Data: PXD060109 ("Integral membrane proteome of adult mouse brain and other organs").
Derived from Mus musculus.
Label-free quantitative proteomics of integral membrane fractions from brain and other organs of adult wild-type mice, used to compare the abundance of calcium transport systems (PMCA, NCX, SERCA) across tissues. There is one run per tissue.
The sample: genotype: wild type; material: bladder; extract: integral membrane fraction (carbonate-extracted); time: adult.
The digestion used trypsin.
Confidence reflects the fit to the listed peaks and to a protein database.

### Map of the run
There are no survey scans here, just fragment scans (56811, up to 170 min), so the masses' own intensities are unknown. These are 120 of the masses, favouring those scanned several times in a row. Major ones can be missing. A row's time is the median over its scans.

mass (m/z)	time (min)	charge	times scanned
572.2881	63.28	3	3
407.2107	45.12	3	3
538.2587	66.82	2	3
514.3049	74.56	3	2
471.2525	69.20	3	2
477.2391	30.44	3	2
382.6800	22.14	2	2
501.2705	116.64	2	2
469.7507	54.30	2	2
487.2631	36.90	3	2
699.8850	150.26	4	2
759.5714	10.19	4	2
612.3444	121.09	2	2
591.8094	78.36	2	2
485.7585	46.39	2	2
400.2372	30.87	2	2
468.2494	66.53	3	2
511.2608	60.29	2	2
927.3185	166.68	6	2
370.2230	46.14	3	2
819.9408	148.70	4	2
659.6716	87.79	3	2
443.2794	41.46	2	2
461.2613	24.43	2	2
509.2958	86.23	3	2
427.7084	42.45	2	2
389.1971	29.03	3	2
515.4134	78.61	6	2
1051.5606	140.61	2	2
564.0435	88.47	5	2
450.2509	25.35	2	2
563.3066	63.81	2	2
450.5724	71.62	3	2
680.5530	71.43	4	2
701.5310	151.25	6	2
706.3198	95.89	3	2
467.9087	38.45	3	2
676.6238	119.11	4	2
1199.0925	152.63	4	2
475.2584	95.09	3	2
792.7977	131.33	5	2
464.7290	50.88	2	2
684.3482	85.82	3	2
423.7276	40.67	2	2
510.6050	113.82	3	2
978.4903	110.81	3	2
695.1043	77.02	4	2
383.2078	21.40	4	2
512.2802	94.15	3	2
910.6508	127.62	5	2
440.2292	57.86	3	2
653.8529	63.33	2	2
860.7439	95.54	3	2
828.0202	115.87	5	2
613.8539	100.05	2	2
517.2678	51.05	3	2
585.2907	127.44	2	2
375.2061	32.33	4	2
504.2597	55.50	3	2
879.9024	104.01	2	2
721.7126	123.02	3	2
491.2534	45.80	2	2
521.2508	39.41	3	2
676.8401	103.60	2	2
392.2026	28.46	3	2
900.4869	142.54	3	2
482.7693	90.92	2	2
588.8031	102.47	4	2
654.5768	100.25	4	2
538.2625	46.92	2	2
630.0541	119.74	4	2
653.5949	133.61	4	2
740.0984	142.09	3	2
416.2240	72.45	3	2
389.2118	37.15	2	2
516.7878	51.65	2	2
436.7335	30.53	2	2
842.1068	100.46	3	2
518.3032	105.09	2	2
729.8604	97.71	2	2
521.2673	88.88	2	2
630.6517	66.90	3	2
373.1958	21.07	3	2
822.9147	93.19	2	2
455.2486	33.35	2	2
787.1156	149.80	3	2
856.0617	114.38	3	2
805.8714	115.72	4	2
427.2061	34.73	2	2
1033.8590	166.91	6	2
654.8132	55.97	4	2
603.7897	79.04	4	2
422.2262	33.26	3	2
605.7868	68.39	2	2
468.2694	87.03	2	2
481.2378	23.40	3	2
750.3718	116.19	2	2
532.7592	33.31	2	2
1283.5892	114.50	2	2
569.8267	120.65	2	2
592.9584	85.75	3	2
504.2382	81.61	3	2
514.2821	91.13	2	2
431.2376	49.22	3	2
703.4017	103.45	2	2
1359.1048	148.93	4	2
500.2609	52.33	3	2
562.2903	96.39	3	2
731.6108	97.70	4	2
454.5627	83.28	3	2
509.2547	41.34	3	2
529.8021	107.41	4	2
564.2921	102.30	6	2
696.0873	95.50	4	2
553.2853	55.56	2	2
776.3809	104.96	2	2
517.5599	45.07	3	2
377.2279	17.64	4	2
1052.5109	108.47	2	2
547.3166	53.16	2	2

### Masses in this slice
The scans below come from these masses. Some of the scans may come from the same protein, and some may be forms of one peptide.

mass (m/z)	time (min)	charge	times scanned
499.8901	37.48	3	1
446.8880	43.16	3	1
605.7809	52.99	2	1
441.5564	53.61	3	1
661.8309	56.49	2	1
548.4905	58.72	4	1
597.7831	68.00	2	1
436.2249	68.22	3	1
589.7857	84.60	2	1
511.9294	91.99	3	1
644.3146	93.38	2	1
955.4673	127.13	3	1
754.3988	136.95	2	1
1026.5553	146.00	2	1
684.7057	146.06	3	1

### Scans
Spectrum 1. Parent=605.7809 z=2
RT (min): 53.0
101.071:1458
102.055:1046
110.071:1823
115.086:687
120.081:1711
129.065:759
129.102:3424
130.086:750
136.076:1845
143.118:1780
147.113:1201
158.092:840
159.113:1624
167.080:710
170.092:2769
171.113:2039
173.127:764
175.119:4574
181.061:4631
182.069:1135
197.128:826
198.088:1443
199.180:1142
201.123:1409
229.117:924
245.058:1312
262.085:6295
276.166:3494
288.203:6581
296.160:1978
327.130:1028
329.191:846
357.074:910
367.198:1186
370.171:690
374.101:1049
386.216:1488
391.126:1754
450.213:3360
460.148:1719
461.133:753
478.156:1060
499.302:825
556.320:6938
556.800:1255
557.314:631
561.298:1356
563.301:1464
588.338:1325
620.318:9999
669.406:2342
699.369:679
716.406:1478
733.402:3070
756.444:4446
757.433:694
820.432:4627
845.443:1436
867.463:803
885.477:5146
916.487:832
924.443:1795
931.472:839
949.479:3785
ID: NM[+15.9949]ESIGLGM[+15.9949]AR, confident, 99%
Ion assignments: 620.318 -> y6+, 556.320 -> y6-CH4SO+, 262.085 -> b2+, 885.477 -> y9-CH4SO+, 820.432 -> y8+, 175.119 -> y1+, 949.479 -> y9+, 450.213 -> y4+, 733.402 -> y7+, 669.406 -> y7-CH4SO+, 391.126 -> b3+, 460.148 -> b4-H2O+, 386.216 -> y4-CH4SO+, 563.301 -> y5+, 198.088 -> b2-CH4SO+, 245.058 -> b2-NH3+, 367.198 -> y7++, 478.156 -> b4+, 374.101 -> b3-NH3+, 102.055 -> immonium E, 327.130 -> b3-CH4SO+, 329.191 -> y3-CH4SO+, 158.092 -> y1-NH3+, 931.472 -> y9-H2O+, 499.302 -> y5-CH4SO+, 461.133 -> b4-NH3+

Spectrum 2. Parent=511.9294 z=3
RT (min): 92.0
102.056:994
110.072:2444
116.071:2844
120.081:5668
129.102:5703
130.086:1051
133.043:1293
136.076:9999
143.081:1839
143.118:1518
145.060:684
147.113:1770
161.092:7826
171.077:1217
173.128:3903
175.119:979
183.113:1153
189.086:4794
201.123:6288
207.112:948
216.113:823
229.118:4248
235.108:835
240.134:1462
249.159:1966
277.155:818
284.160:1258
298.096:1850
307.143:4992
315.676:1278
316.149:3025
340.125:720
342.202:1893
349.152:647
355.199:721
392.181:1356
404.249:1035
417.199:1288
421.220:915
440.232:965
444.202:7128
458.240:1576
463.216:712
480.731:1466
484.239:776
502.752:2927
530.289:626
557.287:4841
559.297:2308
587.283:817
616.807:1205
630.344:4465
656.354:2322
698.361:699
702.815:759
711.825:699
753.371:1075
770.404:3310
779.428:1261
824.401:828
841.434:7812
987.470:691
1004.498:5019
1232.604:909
ID: TSLDLYANVIHC[+57.0215]K, confident, 99%
Ion assignments: 136.076 -> immonium Y, 161.092 -> a2+, 841.434 -> y7+, 444.202 -> y3+, 201.123 -> int SL, 129.102 -> y1-H2O+, 1004.498 -> y8+, 307.143 -> y2+, 557.287 -> y4+, 189.086 -> b2+, 229.118 -> int LD, 173.128 -> int SL-CO, 770.404 -> y6+, 316.149 -> int SLD, 502.752 -> y8++, 110.072 -> immonium H, 656.354 -> y5+, 559.297 -> y9++, 249.159 -> int LY-CO, 342.202 -> int LDL, 298.096 -> int HC[+57.0215], 147.113 -> y1+, 392.181 -> int DLY, 133.043 -> immonium C(cam), 417.199 -> b4+, 284.160 -> b3-H2O+, 171.077 -> b2-H2O+, 616.807 -> y10++, 183.113 -> int SL-H2O, 753.371 -> y6-NH3+, 130.086 -> y1-NH3+, 207.112 -> int YA-CO, 421.220 -> y7++, 1232.604 -> y10+, 235.108 -> int YA, 824.401 -> y7-NH3+, 277.155 -> int LY, 463.216 -> int DLYA, 987.470 -> y8-NH3+, 349.152 -> int YAN

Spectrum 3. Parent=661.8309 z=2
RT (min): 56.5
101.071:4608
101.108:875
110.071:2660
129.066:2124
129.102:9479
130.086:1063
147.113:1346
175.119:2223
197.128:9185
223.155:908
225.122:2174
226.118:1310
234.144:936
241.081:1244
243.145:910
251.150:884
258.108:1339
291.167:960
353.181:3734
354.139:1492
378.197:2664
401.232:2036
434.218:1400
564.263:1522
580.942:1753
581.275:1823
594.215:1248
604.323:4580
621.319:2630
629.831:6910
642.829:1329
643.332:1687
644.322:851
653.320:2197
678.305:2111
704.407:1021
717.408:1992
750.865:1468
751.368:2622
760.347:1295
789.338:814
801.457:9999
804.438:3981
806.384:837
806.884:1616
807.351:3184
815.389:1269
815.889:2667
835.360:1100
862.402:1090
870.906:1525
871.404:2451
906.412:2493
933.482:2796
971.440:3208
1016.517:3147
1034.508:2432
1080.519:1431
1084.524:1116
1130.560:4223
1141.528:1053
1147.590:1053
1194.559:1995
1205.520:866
ID: KNM[+15.9949]ESIGLGMAR, confident, 99%
Ion assignments: 629.831 -> p-CH4SO++, 604.323 -> y6+, 1130.560 -> y11-CH4SO+, 804.438 -> y8+, 1016.517 -> y10-CH4SO+, 933.482 -> y9+, 175.119 -> y1+, 653.320 -> p-NH3++, 1194.559 -> y11+, 717.408 -> y7+, 1080.519 -> y10+, 434.218 -> y4+, 226.118 -> b2-NH3+, 243.145 -> b2+, 101.108 -> a1+

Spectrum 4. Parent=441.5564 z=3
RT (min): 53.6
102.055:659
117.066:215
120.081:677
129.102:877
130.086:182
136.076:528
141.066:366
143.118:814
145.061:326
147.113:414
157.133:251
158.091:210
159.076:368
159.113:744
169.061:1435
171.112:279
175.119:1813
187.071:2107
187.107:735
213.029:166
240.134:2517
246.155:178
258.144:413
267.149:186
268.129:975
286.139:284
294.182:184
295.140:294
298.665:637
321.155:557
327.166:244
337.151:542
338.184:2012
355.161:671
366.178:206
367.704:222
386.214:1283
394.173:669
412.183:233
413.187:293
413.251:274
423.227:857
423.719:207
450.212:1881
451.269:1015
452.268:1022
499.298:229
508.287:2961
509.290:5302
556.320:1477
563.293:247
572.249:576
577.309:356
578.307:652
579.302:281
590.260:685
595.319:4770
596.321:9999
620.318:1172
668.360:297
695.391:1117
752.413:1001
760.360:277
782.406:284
Compared with scan 1, the neutral mass is about 112.10 Da heavier. Shared peaks include scan 1's y1+, y4+, y5+ and y6+. Moved by the same mass: scan 1's b4+ to 590.260 (b5+ here).
ID: KNMESIGLGM[+15.9949]AR, fairly confident, 90%
Ion assignments: 450.212 -> y4+, 175.119 -> y1+, 556.320 -> y6-CH4SO+, 386.214 -> y4-CH4SO+, 620.318 -> y6+, 590.260 -> b5+, 102.055 -> immonium E, 572.249 -> b5-H2O+, 760.360 -> b7+, 563.293 -> y5+, 499.298 -> y5-CH4SO+, 158.091 -> y1-NH3+, 246.155 -> y2+

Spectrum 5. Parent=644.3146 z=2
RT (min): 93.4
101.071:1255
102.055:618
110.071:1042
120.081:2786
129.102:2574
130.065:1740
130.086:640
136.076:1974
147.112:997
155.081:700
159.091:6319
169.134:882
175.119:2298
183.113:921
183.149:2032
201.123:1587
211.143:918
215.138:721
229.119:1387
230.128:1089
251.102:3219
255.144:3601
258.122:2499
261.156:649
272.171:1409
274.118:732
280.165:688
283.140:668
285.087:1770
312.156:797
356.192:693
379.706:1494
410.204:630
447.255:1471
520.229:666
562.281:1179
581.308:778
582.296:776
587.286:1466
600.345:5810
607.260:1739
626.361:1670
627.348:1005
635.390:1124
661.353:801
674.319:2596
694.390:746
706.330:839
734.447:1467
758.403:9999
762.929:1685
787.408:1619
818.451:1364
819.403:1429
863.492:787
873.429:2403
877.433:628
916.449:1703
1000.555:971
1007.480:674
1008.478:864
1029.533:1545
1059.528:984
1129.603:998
ID: LDWDPVDSGGVK, confident, 99%
Ion assignments: 758.403 -> y8+, 159.091 -> immonium W, 129.102 -> y1-H2O+, 873.429 -> y9+, 201.123 -> a2+, 379.706 -> y8++, 447.255 -> y5+, 229.119 -> b2+, 562.281 -> y6+, 147.112 -> y1+, 661.353 -> y7+, 312.156 -> int DPV, 130.086 -> y1-NH3+
Apparently also in the isolation window: WAIELSGPGGGSR/2 at m/z 643.83, with 175.119 -> y1+, 258.122 -> b2+, 587.286 -> y7+, 674.319 -> y8+, 787.408 -> y9+, 916.449 -> y10+, 1029.533 -> y11+

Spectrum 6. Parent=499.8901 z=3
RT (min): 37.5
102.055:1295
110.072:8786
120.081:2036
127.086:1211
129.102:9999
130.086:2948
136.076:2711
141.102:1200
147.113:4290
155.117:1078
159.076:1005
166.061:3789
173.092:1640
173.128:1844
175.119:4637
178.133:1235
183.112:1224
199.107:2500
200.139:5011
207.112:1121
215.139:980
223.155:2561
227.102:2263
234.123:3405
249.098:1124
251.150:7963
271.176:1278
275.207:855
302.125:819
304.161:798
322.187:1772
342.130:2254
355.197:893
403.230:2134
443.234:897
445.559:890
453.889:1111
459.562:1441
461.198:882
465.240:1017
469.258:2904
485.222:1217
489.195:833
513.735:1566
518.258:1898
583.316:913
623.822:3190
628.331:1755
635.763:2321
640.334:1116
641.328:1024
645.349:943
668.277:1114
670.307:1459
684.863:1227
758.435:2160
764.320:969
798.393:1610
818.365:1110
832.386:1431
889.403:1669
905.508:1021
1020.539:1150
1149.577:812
ID: NIDEHANE[+57.0215]DVER, leaning, 65%
Ion assignments: 110.072 -> immonium H, 200.139 -> a2+, 175.119 -> y1+, 635.763 -> y10++, 403.230 -> y3+, 518.258 -> y4+, 889.403 -> y7+, 513.735 -> y8++, 102.055 -> immonium E, 818.365 -> y6+, 304.161 -> y2+

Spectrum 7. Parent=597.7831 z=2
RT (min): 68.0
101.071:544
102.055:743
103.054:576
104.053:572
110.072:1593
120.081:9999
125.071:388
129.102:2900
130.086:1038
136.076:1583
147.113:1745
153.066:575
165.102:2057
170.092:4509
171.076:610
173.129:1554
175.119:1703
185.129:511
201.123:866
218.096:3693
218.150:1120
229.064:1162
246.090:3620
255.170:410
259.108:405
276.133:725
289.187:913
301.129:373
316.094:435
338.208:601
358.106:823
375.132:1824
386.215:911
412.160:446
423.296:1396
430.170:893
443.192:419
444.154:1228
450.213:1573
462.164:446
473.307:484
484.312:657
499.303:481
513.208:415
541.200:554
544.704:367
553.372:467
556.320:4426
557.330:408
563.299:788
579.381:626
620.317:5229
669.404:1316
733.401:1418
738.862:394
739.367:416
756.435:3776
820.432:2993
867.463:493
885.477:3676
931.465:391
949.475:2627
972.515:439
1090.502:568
Compared with scan 1, the neutral mass is about 16.00 Da lighter. Recurring here: scan 1's y1+, y4+, y5+, y6+, y7+, y8+ and y9+. Moved by the same mass: that scan's b2+ to 246.090, b3+ to 375.132, b4+ to 462.164.
ID: NMESIGLGM[+15.9949]AR, confident, 99%
Ion assignments: 620.317 -> y6+, 556.320 -> y6-CH4SO+, 756.435 -> y8-CH4SO+, 218.096 -> a2+, 885.477 -> y9-CH4SO+, 246.090 -> b2+, 820.432 -> y8+, 949.475 -> y9+, 375.132 -> b3+, 175.119 -> y1+, 450.213 -> y4+, 733.401 -> y7+, 669.404 -> y7-CH4SO+, 444.154 -> b4-H2O+, 229.064 -> b2-NH3+, 386.215 -> y4-CH4SO+, 358.106 -> b3-NH3+, 563.299 -> y5+, 102.055 -> immonium E, 104.053 -> immonium M, 462.164 -> b4+, 931.465 -> y9-H2O+

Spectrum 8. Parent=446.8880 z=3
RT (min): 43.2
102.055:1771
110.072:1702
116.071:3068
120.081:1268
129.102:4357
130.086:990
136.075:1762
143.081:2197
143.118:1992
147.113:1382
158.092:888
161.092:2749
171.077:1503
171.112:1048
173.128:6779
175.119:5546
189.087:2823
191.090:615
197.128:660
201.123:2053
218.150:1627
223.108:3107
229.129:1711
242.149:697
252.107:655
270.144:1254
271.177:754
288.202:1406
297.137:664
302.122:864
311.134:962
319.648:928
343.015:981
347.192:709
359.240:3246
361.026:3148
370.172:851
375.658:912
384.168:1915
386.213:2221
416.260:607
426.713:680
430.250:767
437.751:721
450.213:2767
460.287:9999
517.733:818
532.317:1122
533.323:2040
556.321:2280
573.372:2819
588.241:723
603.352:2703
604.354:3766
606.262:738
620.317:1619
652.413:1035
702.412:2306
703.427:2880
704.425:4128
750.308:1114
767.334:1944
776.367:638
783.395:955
Relative to scan 4, this peptide measures about 15.99 Da heavier. Shared peaks include scan 4's y1+, y4+ and y6+. Shifted by that mass: scan 4's b7+ to 776.367.
ID: KNM[+15.9949]ESIGLGM[+15.9949]AR, fairly confident, 90%
Ion assignments: 175.119 -> y1+, 450.213 -> y4+, 556.321 -> y6-CH4SO+, 386.213 -> y4-CH4SO+, 102.055 -> immonium E, 229.129 -> y2-NH3+, 620.317 -> y6+, 158.092 -> y1-NH3+, 588.241 -> b5-H2O+, 776.367 -> b7+
Apparently also in the isolation window: KNHEEEITALR/3 at m/z 447.24, with 288.202 -> y2+, 359.240 -> y3+, 460.287 -> y4+, 573.372 -> y5+, 702.412 -> y6+, 767.334 -> b6+

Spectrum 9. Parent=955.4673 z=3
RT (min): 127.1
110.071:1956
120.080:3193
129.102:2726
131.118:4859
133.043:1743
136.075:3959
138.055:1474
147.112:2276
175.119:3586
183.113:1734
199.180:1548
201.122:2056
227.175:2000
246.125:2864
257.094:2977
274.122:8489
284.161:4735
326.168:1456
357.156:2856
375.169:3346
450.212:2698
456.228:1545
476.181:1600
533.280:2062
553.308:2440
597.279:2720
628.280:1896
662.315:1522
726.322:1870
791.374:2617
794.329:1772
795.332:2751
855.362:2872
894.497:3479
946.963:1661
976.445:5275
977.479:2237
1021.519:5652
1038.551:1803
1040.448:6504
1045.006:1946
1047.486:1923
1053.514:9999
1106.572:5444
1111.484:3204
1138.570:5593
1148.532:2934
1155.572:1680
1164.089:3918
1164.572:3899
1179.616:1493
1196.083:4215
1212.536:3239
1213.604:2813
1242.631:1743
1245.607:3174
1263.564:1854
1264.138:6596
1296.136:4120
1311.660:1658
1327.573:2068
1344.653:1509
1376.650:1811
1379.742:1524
ID: IC[+57.0215]TVDGIPARLDILDTAGQEEFGAM[+15.9949]R, confident, 99%
Ion assignments: 1053.514 -> y19++, 274.122 -> b2+, 1264.138 -> y24-CH4SO++, 1040.448 -> y9+, 1021.519 -> y19-CH4SO++, 1138.570 -> y21++, 1106.572 -> y21-CH4SO++, 976.445 -> y9-CH4SO+, 1196.083 -> y22++, 1296.136 -> y24++, 1164.089 -> y22-CH4SO++, 175.119 -> y1+, 375.169 -> b3+, 1212.536 -> y11+, 1111.484 -> y10+, 120.080 -> immonium F, 1245.607 -> y23++, 1148.532 -> y11-CH4SO+, 855.362 -> y7+, 246.125 -> a2+, 357.156 -> b3-H2O+, 597.279 -> y5+, 450.212 -> y4+, 553.308 -> int PARLD, 1327.573 -> y12+, 533.280 -> b10-H2O++, 201.122 -> int TV, 227.175 -> int IL, 1045.006 -> y19-NH3++, 1047.486 -> y10-CH4SO+, 628.280 -> b6-H2O+, 726.322 -> y6+, 1263.564 -> y12-CH4SO+, 1376.650 -> y13-CH4SO+, 133.043 -> immonium C(cam), 183.113 -> int TV-H2O, 1311.660 -> b12+, 476.181 -> int C[+57.0215]TVD, 199.180 -> int IL-CO, 456.228 -> b4-H2O+, 1179.616 -> b11-NH3+

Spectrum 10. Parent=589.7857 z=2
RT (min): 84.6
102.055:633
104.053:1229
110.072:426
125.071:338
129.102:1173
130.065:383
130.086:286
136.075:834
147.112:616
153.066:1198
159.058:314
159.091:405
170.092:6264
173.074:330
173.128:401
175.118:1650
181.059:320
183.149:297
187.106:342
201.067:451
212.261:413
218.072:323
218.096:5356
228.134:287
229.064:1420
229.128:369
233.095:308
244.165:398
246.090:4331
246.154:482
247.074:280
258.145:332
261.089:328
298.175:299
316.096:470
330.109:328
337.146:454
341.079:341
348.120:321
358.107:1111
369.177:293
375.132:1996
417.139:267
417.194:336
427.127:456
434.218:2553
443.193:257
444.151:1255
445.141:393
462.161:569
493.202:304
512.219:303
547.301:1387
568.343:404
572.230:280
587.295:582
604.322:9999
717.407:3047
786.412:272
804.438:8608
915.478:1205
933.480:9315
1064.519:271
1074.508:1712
Compared with scan 7, the neutral mass is about 15.99 Da lighter. Recurring here: scan 7's b2+, b3+, b4+ and y1+. Moved by the same mass: scan 7's y4+ to 434.218, y5+ to 547.301, y6+ to 604.322, y7+ to 717.407, y8+ to 804.438.
ID: NMESIGLGMAR, confident, 99%
Ion assignments: 604.322 -> y6+, 933.480 -> y9+, 804.438 -> y8+, 218.096 -> a2+, 246.090 -> b2+, 717.407 -> y7+, 434.218 -> y4+, 375.132 -> b3+, 175.118 -> y1+, 229.064 -> b2-NH3+, 547.301 -> y5+, 444.151 -> b4-H2O+, 104.053 -> immonium M, 915.478 -> y9-H2O+, 358.107 -> b3-NH3+, 102.055 -> immonium E, 587.295 -> y6-NH3+, 462.161 -> b4+, 246.154 -> y2+, 445.141 -> b4-NH3+, 229.128 -> y2-NH3+, 417.194 -> y4-NH3+, 258.145 -> int SIG, 330.109 -> int MES-H2O, 261.089 -> int ME, 348.120 -> int MES, 233.095 -> int ME-CO, 228.134 -> int GLG, 1064.519 -> y10+

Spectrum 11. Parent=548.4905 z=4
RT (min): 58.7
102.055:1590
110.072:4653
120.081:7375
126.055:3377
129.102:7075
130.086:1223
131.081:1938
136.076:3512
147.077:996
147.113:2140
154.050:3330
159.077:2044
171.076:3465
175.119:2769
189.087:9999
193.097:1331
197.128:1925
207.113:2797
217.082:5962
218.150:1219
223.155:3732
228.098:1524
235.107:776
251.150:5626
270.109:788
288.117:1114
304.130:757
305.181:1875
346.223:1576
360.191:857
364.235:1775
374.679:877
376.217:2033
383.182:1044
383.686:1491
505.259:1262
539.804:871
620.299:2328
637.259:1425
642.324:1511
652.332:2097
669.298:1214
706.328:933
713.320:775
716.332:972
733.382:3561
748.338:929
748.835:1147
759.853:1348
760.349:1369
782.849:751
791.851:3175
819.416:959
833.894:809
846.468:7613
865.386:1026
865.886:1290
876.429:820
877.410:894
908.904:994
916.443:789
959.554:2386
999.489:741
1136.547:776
ID: SEASSFSASHHM[+15.9949]TYFEASAK, confident, 99%
Ion assignments: 189.087 -> a2+, 120.081 -> immonium F, 129.102 -> y1-H2O+, 217.082 -> b2+, 110.072 -> immonium H, 136.076 -> immonium Y, 791.851 -> y14++, 147.113 -> y1+, 652.332 -> y6+, 376.217 -> y4+, 305.181 -> y3+, 102.055 -> immonium E, 760.349 -> y14-CH4SO++ M+1, 759.853 -> y14-CH4SO++, 865.886 -> y15++ M+1, 505.259 -> y5+, 130.086 -> y1-NH3+, 218.150 -> y2+, 669.298 -> y11++, 748.835 -> y13++ M+1, 288.117 -> b3+, 865.386 -> y15++, 908.904 -> y16++, 716.332 -> y13-CH4SO++, 748.338 -> y13++, 916.443 -> y8+, 270.109 -> b3-H2O+, 782.849 -> y14-H2O++

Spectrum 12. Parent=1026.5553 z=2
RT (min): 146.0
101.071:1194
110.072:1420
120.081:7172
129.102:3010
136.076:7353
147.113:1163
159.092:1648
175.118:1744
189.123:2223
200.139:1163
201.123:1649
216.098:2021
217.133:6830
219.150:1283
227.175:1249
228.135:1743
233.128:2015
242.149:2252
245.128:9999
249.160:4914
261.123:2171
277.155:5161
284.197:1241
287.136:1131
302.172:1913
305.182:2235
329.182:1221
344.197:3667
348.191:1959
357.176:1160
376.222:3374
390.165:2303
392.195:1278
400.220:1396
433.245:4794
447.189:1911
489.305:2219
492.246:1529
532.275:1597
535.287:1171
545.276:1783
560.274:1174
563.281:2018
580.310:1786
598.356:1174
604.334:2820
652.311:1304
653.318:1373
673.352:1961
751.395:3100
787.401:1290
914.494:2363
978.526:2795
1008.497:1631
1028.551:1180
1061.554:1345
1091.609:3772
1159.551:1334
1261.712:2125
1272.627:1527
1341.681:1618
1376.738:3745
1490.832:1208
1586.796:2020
ID: YLASGAIDGIINIFDIATGK, confident, 99%
Ion assignments: 136.076 -> immonium Y, 120.081 -> immonium F, 277.155 -> b2+, 249.160 -> a2+, 1091.609 -> y10+, 1376.738 -> y13+, 376.222 -> y4+, 751.395 -> y7+, 129.102 -> y1-H2O+, 604.334 -> y6+, 978.526 -> y9+, 242.149 -> int GAI, 305.182 -> y3+, 489.305 -> y5+, 1261.712 -> y12+, 216.098 -> int ASG, 563.281 -> b6+, 348.191 -> b3+, 545.276 -> b6-H2O+, 492.246 -> b5+, 284.197 -> int GII, 329.182 -> int LASG, 535.287 -> a6+, 147.113 -> y1+, 357.176 -> int GAID, 287.136 -> int ASGA
Apparently also in the isolation window: EEDTSLKLENLSLNPYEGLLLQFPFVA/3 at m/z 1027.20, with 189.123 -> y2+, 433.245 -> y4+, 580.310 -> y5+, 1159.551 -> b10+, 1272.627 -> b11+, 1586.796 -> b14+

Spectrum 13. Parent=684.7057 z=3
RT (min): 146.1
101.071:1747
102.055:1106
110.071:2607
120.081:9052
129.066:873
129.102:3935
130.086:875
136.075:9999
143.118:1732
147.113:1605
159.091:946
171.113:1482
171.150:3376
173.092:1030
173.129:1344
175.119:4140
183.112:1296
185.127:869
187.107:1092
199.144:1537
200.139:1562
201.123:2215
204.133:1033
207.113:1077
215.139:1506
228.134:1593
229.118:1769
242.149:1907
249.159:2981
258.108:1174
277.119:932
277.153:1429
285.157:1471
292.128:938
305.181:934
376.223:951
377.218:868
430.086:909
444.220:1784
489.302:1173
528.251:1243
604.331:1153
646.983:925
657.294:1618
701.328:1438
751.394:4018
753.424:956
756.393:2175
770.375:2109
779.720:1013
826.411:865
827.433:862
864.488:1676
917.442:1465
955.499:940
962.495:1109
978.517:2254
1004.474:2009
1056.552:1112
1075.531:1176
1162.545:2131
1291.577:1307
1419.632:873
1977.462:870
The same neutral mass as scan 12, at another charge and at about the same time. The peaks in common include scan 12's b2+, y1+, y3+, y4+, y5+, y6+, y7+ and y9+.
ID: YLASGAIDGIINIFDIATGK, confident, 99%
Ion assignments: 136.075 -> immonium Y, 120.081 -> immonium F, 751.394 -> y7+, 129.102 -> y1-H2O+, 249.159 -> a2+, 978.517 -> y9+, 242.149 -> int GAI, 864.488 -> y8+, 147.113 -> y1+, 277.153 -> b2+, 489.302 -> y5+, 604.331 -> y6+, 1056.552 -> b11-H2O+, 187.107 -> y2-NH3+, 204.133 -> y2+, 376.223 -> y4+, 305.181 -> y3+, 130.086 -> y1-NH3+
Apparently also in the isolation window: INGIFEQLGAYIQESASFLEDTHR/4 at m/z 685.34, with 175.119 -> y1+, 228.134 -> b2+, 285.157 -> b3+, 528.251 -> y4+, 657.294 -> y5+, 770.375 -> y6+, 917.442 -> y7+, 1004.474 -> y8+, 1162.545 -> y10+

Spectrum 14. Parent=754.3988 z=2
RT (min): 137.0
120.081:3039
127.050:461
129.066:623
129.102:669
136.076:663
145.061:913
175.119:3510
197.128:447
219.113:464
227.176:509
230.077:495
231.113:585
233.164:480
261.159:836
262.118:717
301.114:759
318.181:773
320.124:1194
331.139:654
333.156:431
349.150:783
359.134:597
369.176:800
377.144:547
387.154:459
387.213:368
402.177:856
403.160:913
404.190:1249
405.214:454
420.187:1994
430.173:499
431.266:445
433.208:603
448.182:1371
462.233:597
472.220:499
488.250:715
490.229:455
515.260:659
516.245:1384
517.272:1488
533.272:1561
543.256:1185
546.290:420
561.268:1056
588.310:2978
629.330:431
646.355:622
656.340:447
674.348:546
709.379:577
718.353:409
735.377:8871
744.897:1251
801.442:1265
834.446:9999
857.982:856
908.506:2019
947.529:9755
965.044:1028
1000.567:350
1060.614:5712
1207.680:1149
ID: AGN[+0.9840]GFLLVFAINDR, confident, 98%
Ion assignments: 834.446 -> y7+, 947.529 -> y8+, 735.377 -> y6+, 1060.614 -> y9+, 175.119 -> y1+, 120.081 -> immonium F, 588.310 -> y5+, 420.187 -> a5+, 533.272 -> a6+, 517.272 -> y4+, 448.182 -> b5+, 404.190 -> y3+, 320.124 -> int N[+0.9840]GF, 543.256 -> b6-H2O+, 1207.680 -> y10+, 561.268 -> b6+, 261.159 -> int FL, 318.181 -> int GFL, 301.114 -> b4+, 129.066 -> b2+, 646.355 -> a7+, 433.208 -> int N[+0.9840]GFL, 377.144 -> int GN[+0.9840]GF, 674.348 -> b7+, 227.176 -> int LL, 430.173 -> b5-H2O+, 230.077 -> int ND, 233.164 -> int FL-CO, 219.113 -> int FA, 656.340 -> b7-H2O+, 431.266 -> int GFLL, 718.353 -> y6-NH3+

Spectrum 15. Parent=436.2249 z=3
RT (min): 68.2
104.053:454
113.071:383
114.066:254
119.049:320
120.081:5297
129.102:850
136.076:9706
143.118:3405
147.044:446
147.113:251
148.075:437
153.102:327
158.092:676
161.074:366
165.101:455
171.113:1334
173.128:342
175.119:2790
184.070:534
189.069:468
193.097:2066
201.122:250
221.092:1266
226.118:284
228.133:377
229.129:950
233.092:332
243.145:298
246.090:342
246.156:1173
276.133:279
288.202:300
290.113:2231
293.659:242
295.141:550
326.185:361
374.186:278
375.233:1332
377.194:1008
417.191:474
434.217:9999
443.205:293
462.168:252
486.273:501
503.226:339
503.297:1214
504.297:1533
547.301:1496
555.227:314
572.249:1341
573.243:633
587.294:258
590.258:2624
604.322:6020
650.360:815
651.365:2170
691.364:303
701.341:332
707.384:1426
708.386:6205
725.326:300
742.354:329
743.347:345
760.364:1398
Against scan 3, this peptide measures about 15.99 Da lighter. Shared peaks include that scan's b2+, y1+, y4+ and y6+.
ID: KNMESIGLGMAR, confident, 99%
Ion assignments: 434.217 -> y4+, 604.322 -> y6+, 175.119 -> y1+, 590.258 -> b5+, 547.301 -> y5+, 760.364 -> b7+, 572.249 -> b5-H2O+, 246.156 -> y2+, 377.194 -> y3+, 229.129 -> y2-NH3+, 158.092 -> y1-NH3+, 417.191 -> y4-NH3+, 104.053 -> immonium M, 113.071 -> b2-H2O++, 228.133 -> int GLG, 503.226 -> b4+, 742.354 -> b7-H2O+, 243.145 -> b2+, 226.118 -> b2-NH3+, 374.186 -> b3+, 587.294 -> y6-NH3+, 462.168 -> int NMES

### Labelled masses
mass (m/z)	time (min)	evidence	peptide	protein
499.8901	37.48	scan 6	NIDEHANE[+57.0215]DVER (uncertain)	Rab10, if the peptide is right
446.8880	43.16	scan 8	KNM[+15.9949]ESIGLGM[+15.9949]AR	Upk2
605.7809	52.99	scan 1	NM[+15.9949]ESIGLGM[+15.9949]AR	Upk2
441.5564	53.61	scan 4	KNMESIGLGM[+15.9949]AR	Upk2
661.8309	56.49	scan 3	KNM[+15.9949]ESIGLGMAR	Upk2
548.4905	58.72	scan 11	SEASSFSASHHM[+15.9949]TYFEASAK	Rras
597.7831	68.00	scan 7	NMESIGLGM[+15.9949]AR	Upk2
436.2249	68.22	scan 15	KNMESIGLGMAR	Upk2
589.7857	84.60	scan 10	NMESIGLGMAR	Upk2
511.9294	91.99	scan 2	TSLDLYANVIHC[+57.0215]K	Idh3g
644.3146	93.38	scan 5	LDWDPVDSGGVK	D17h6s53e
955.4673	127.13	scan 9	IC[+57.0215]TVDGIPARLDILDTAGQEEFGAM[+15.9949]R	Rras
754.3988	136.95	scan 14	AGN[+0.9840]GFLLVFAINDR	Rras
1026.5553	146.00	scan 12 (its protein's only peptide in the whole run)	YLASGAIDGIINIFDIATGK	Skic8 (rests on one peptide)
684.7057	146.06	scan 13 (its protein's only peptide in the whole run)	YLASGAIDGIINIFDIATGK	Skic8 (rests on one peptide)

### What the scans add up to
- Scans 1, 3, 4, 7, 8, 10 and 15: 2 peptides of Uroplakin-2 (Upk2, P38575). These scans cover residues 141-152 of its 184 residues.
- Scans 9, 11 and 14: 3 peptides of Ras-related protein R-Ras (Rras, P10833). These scans cover residues 69-94, 100-113 and 155-174 of its 218 residues.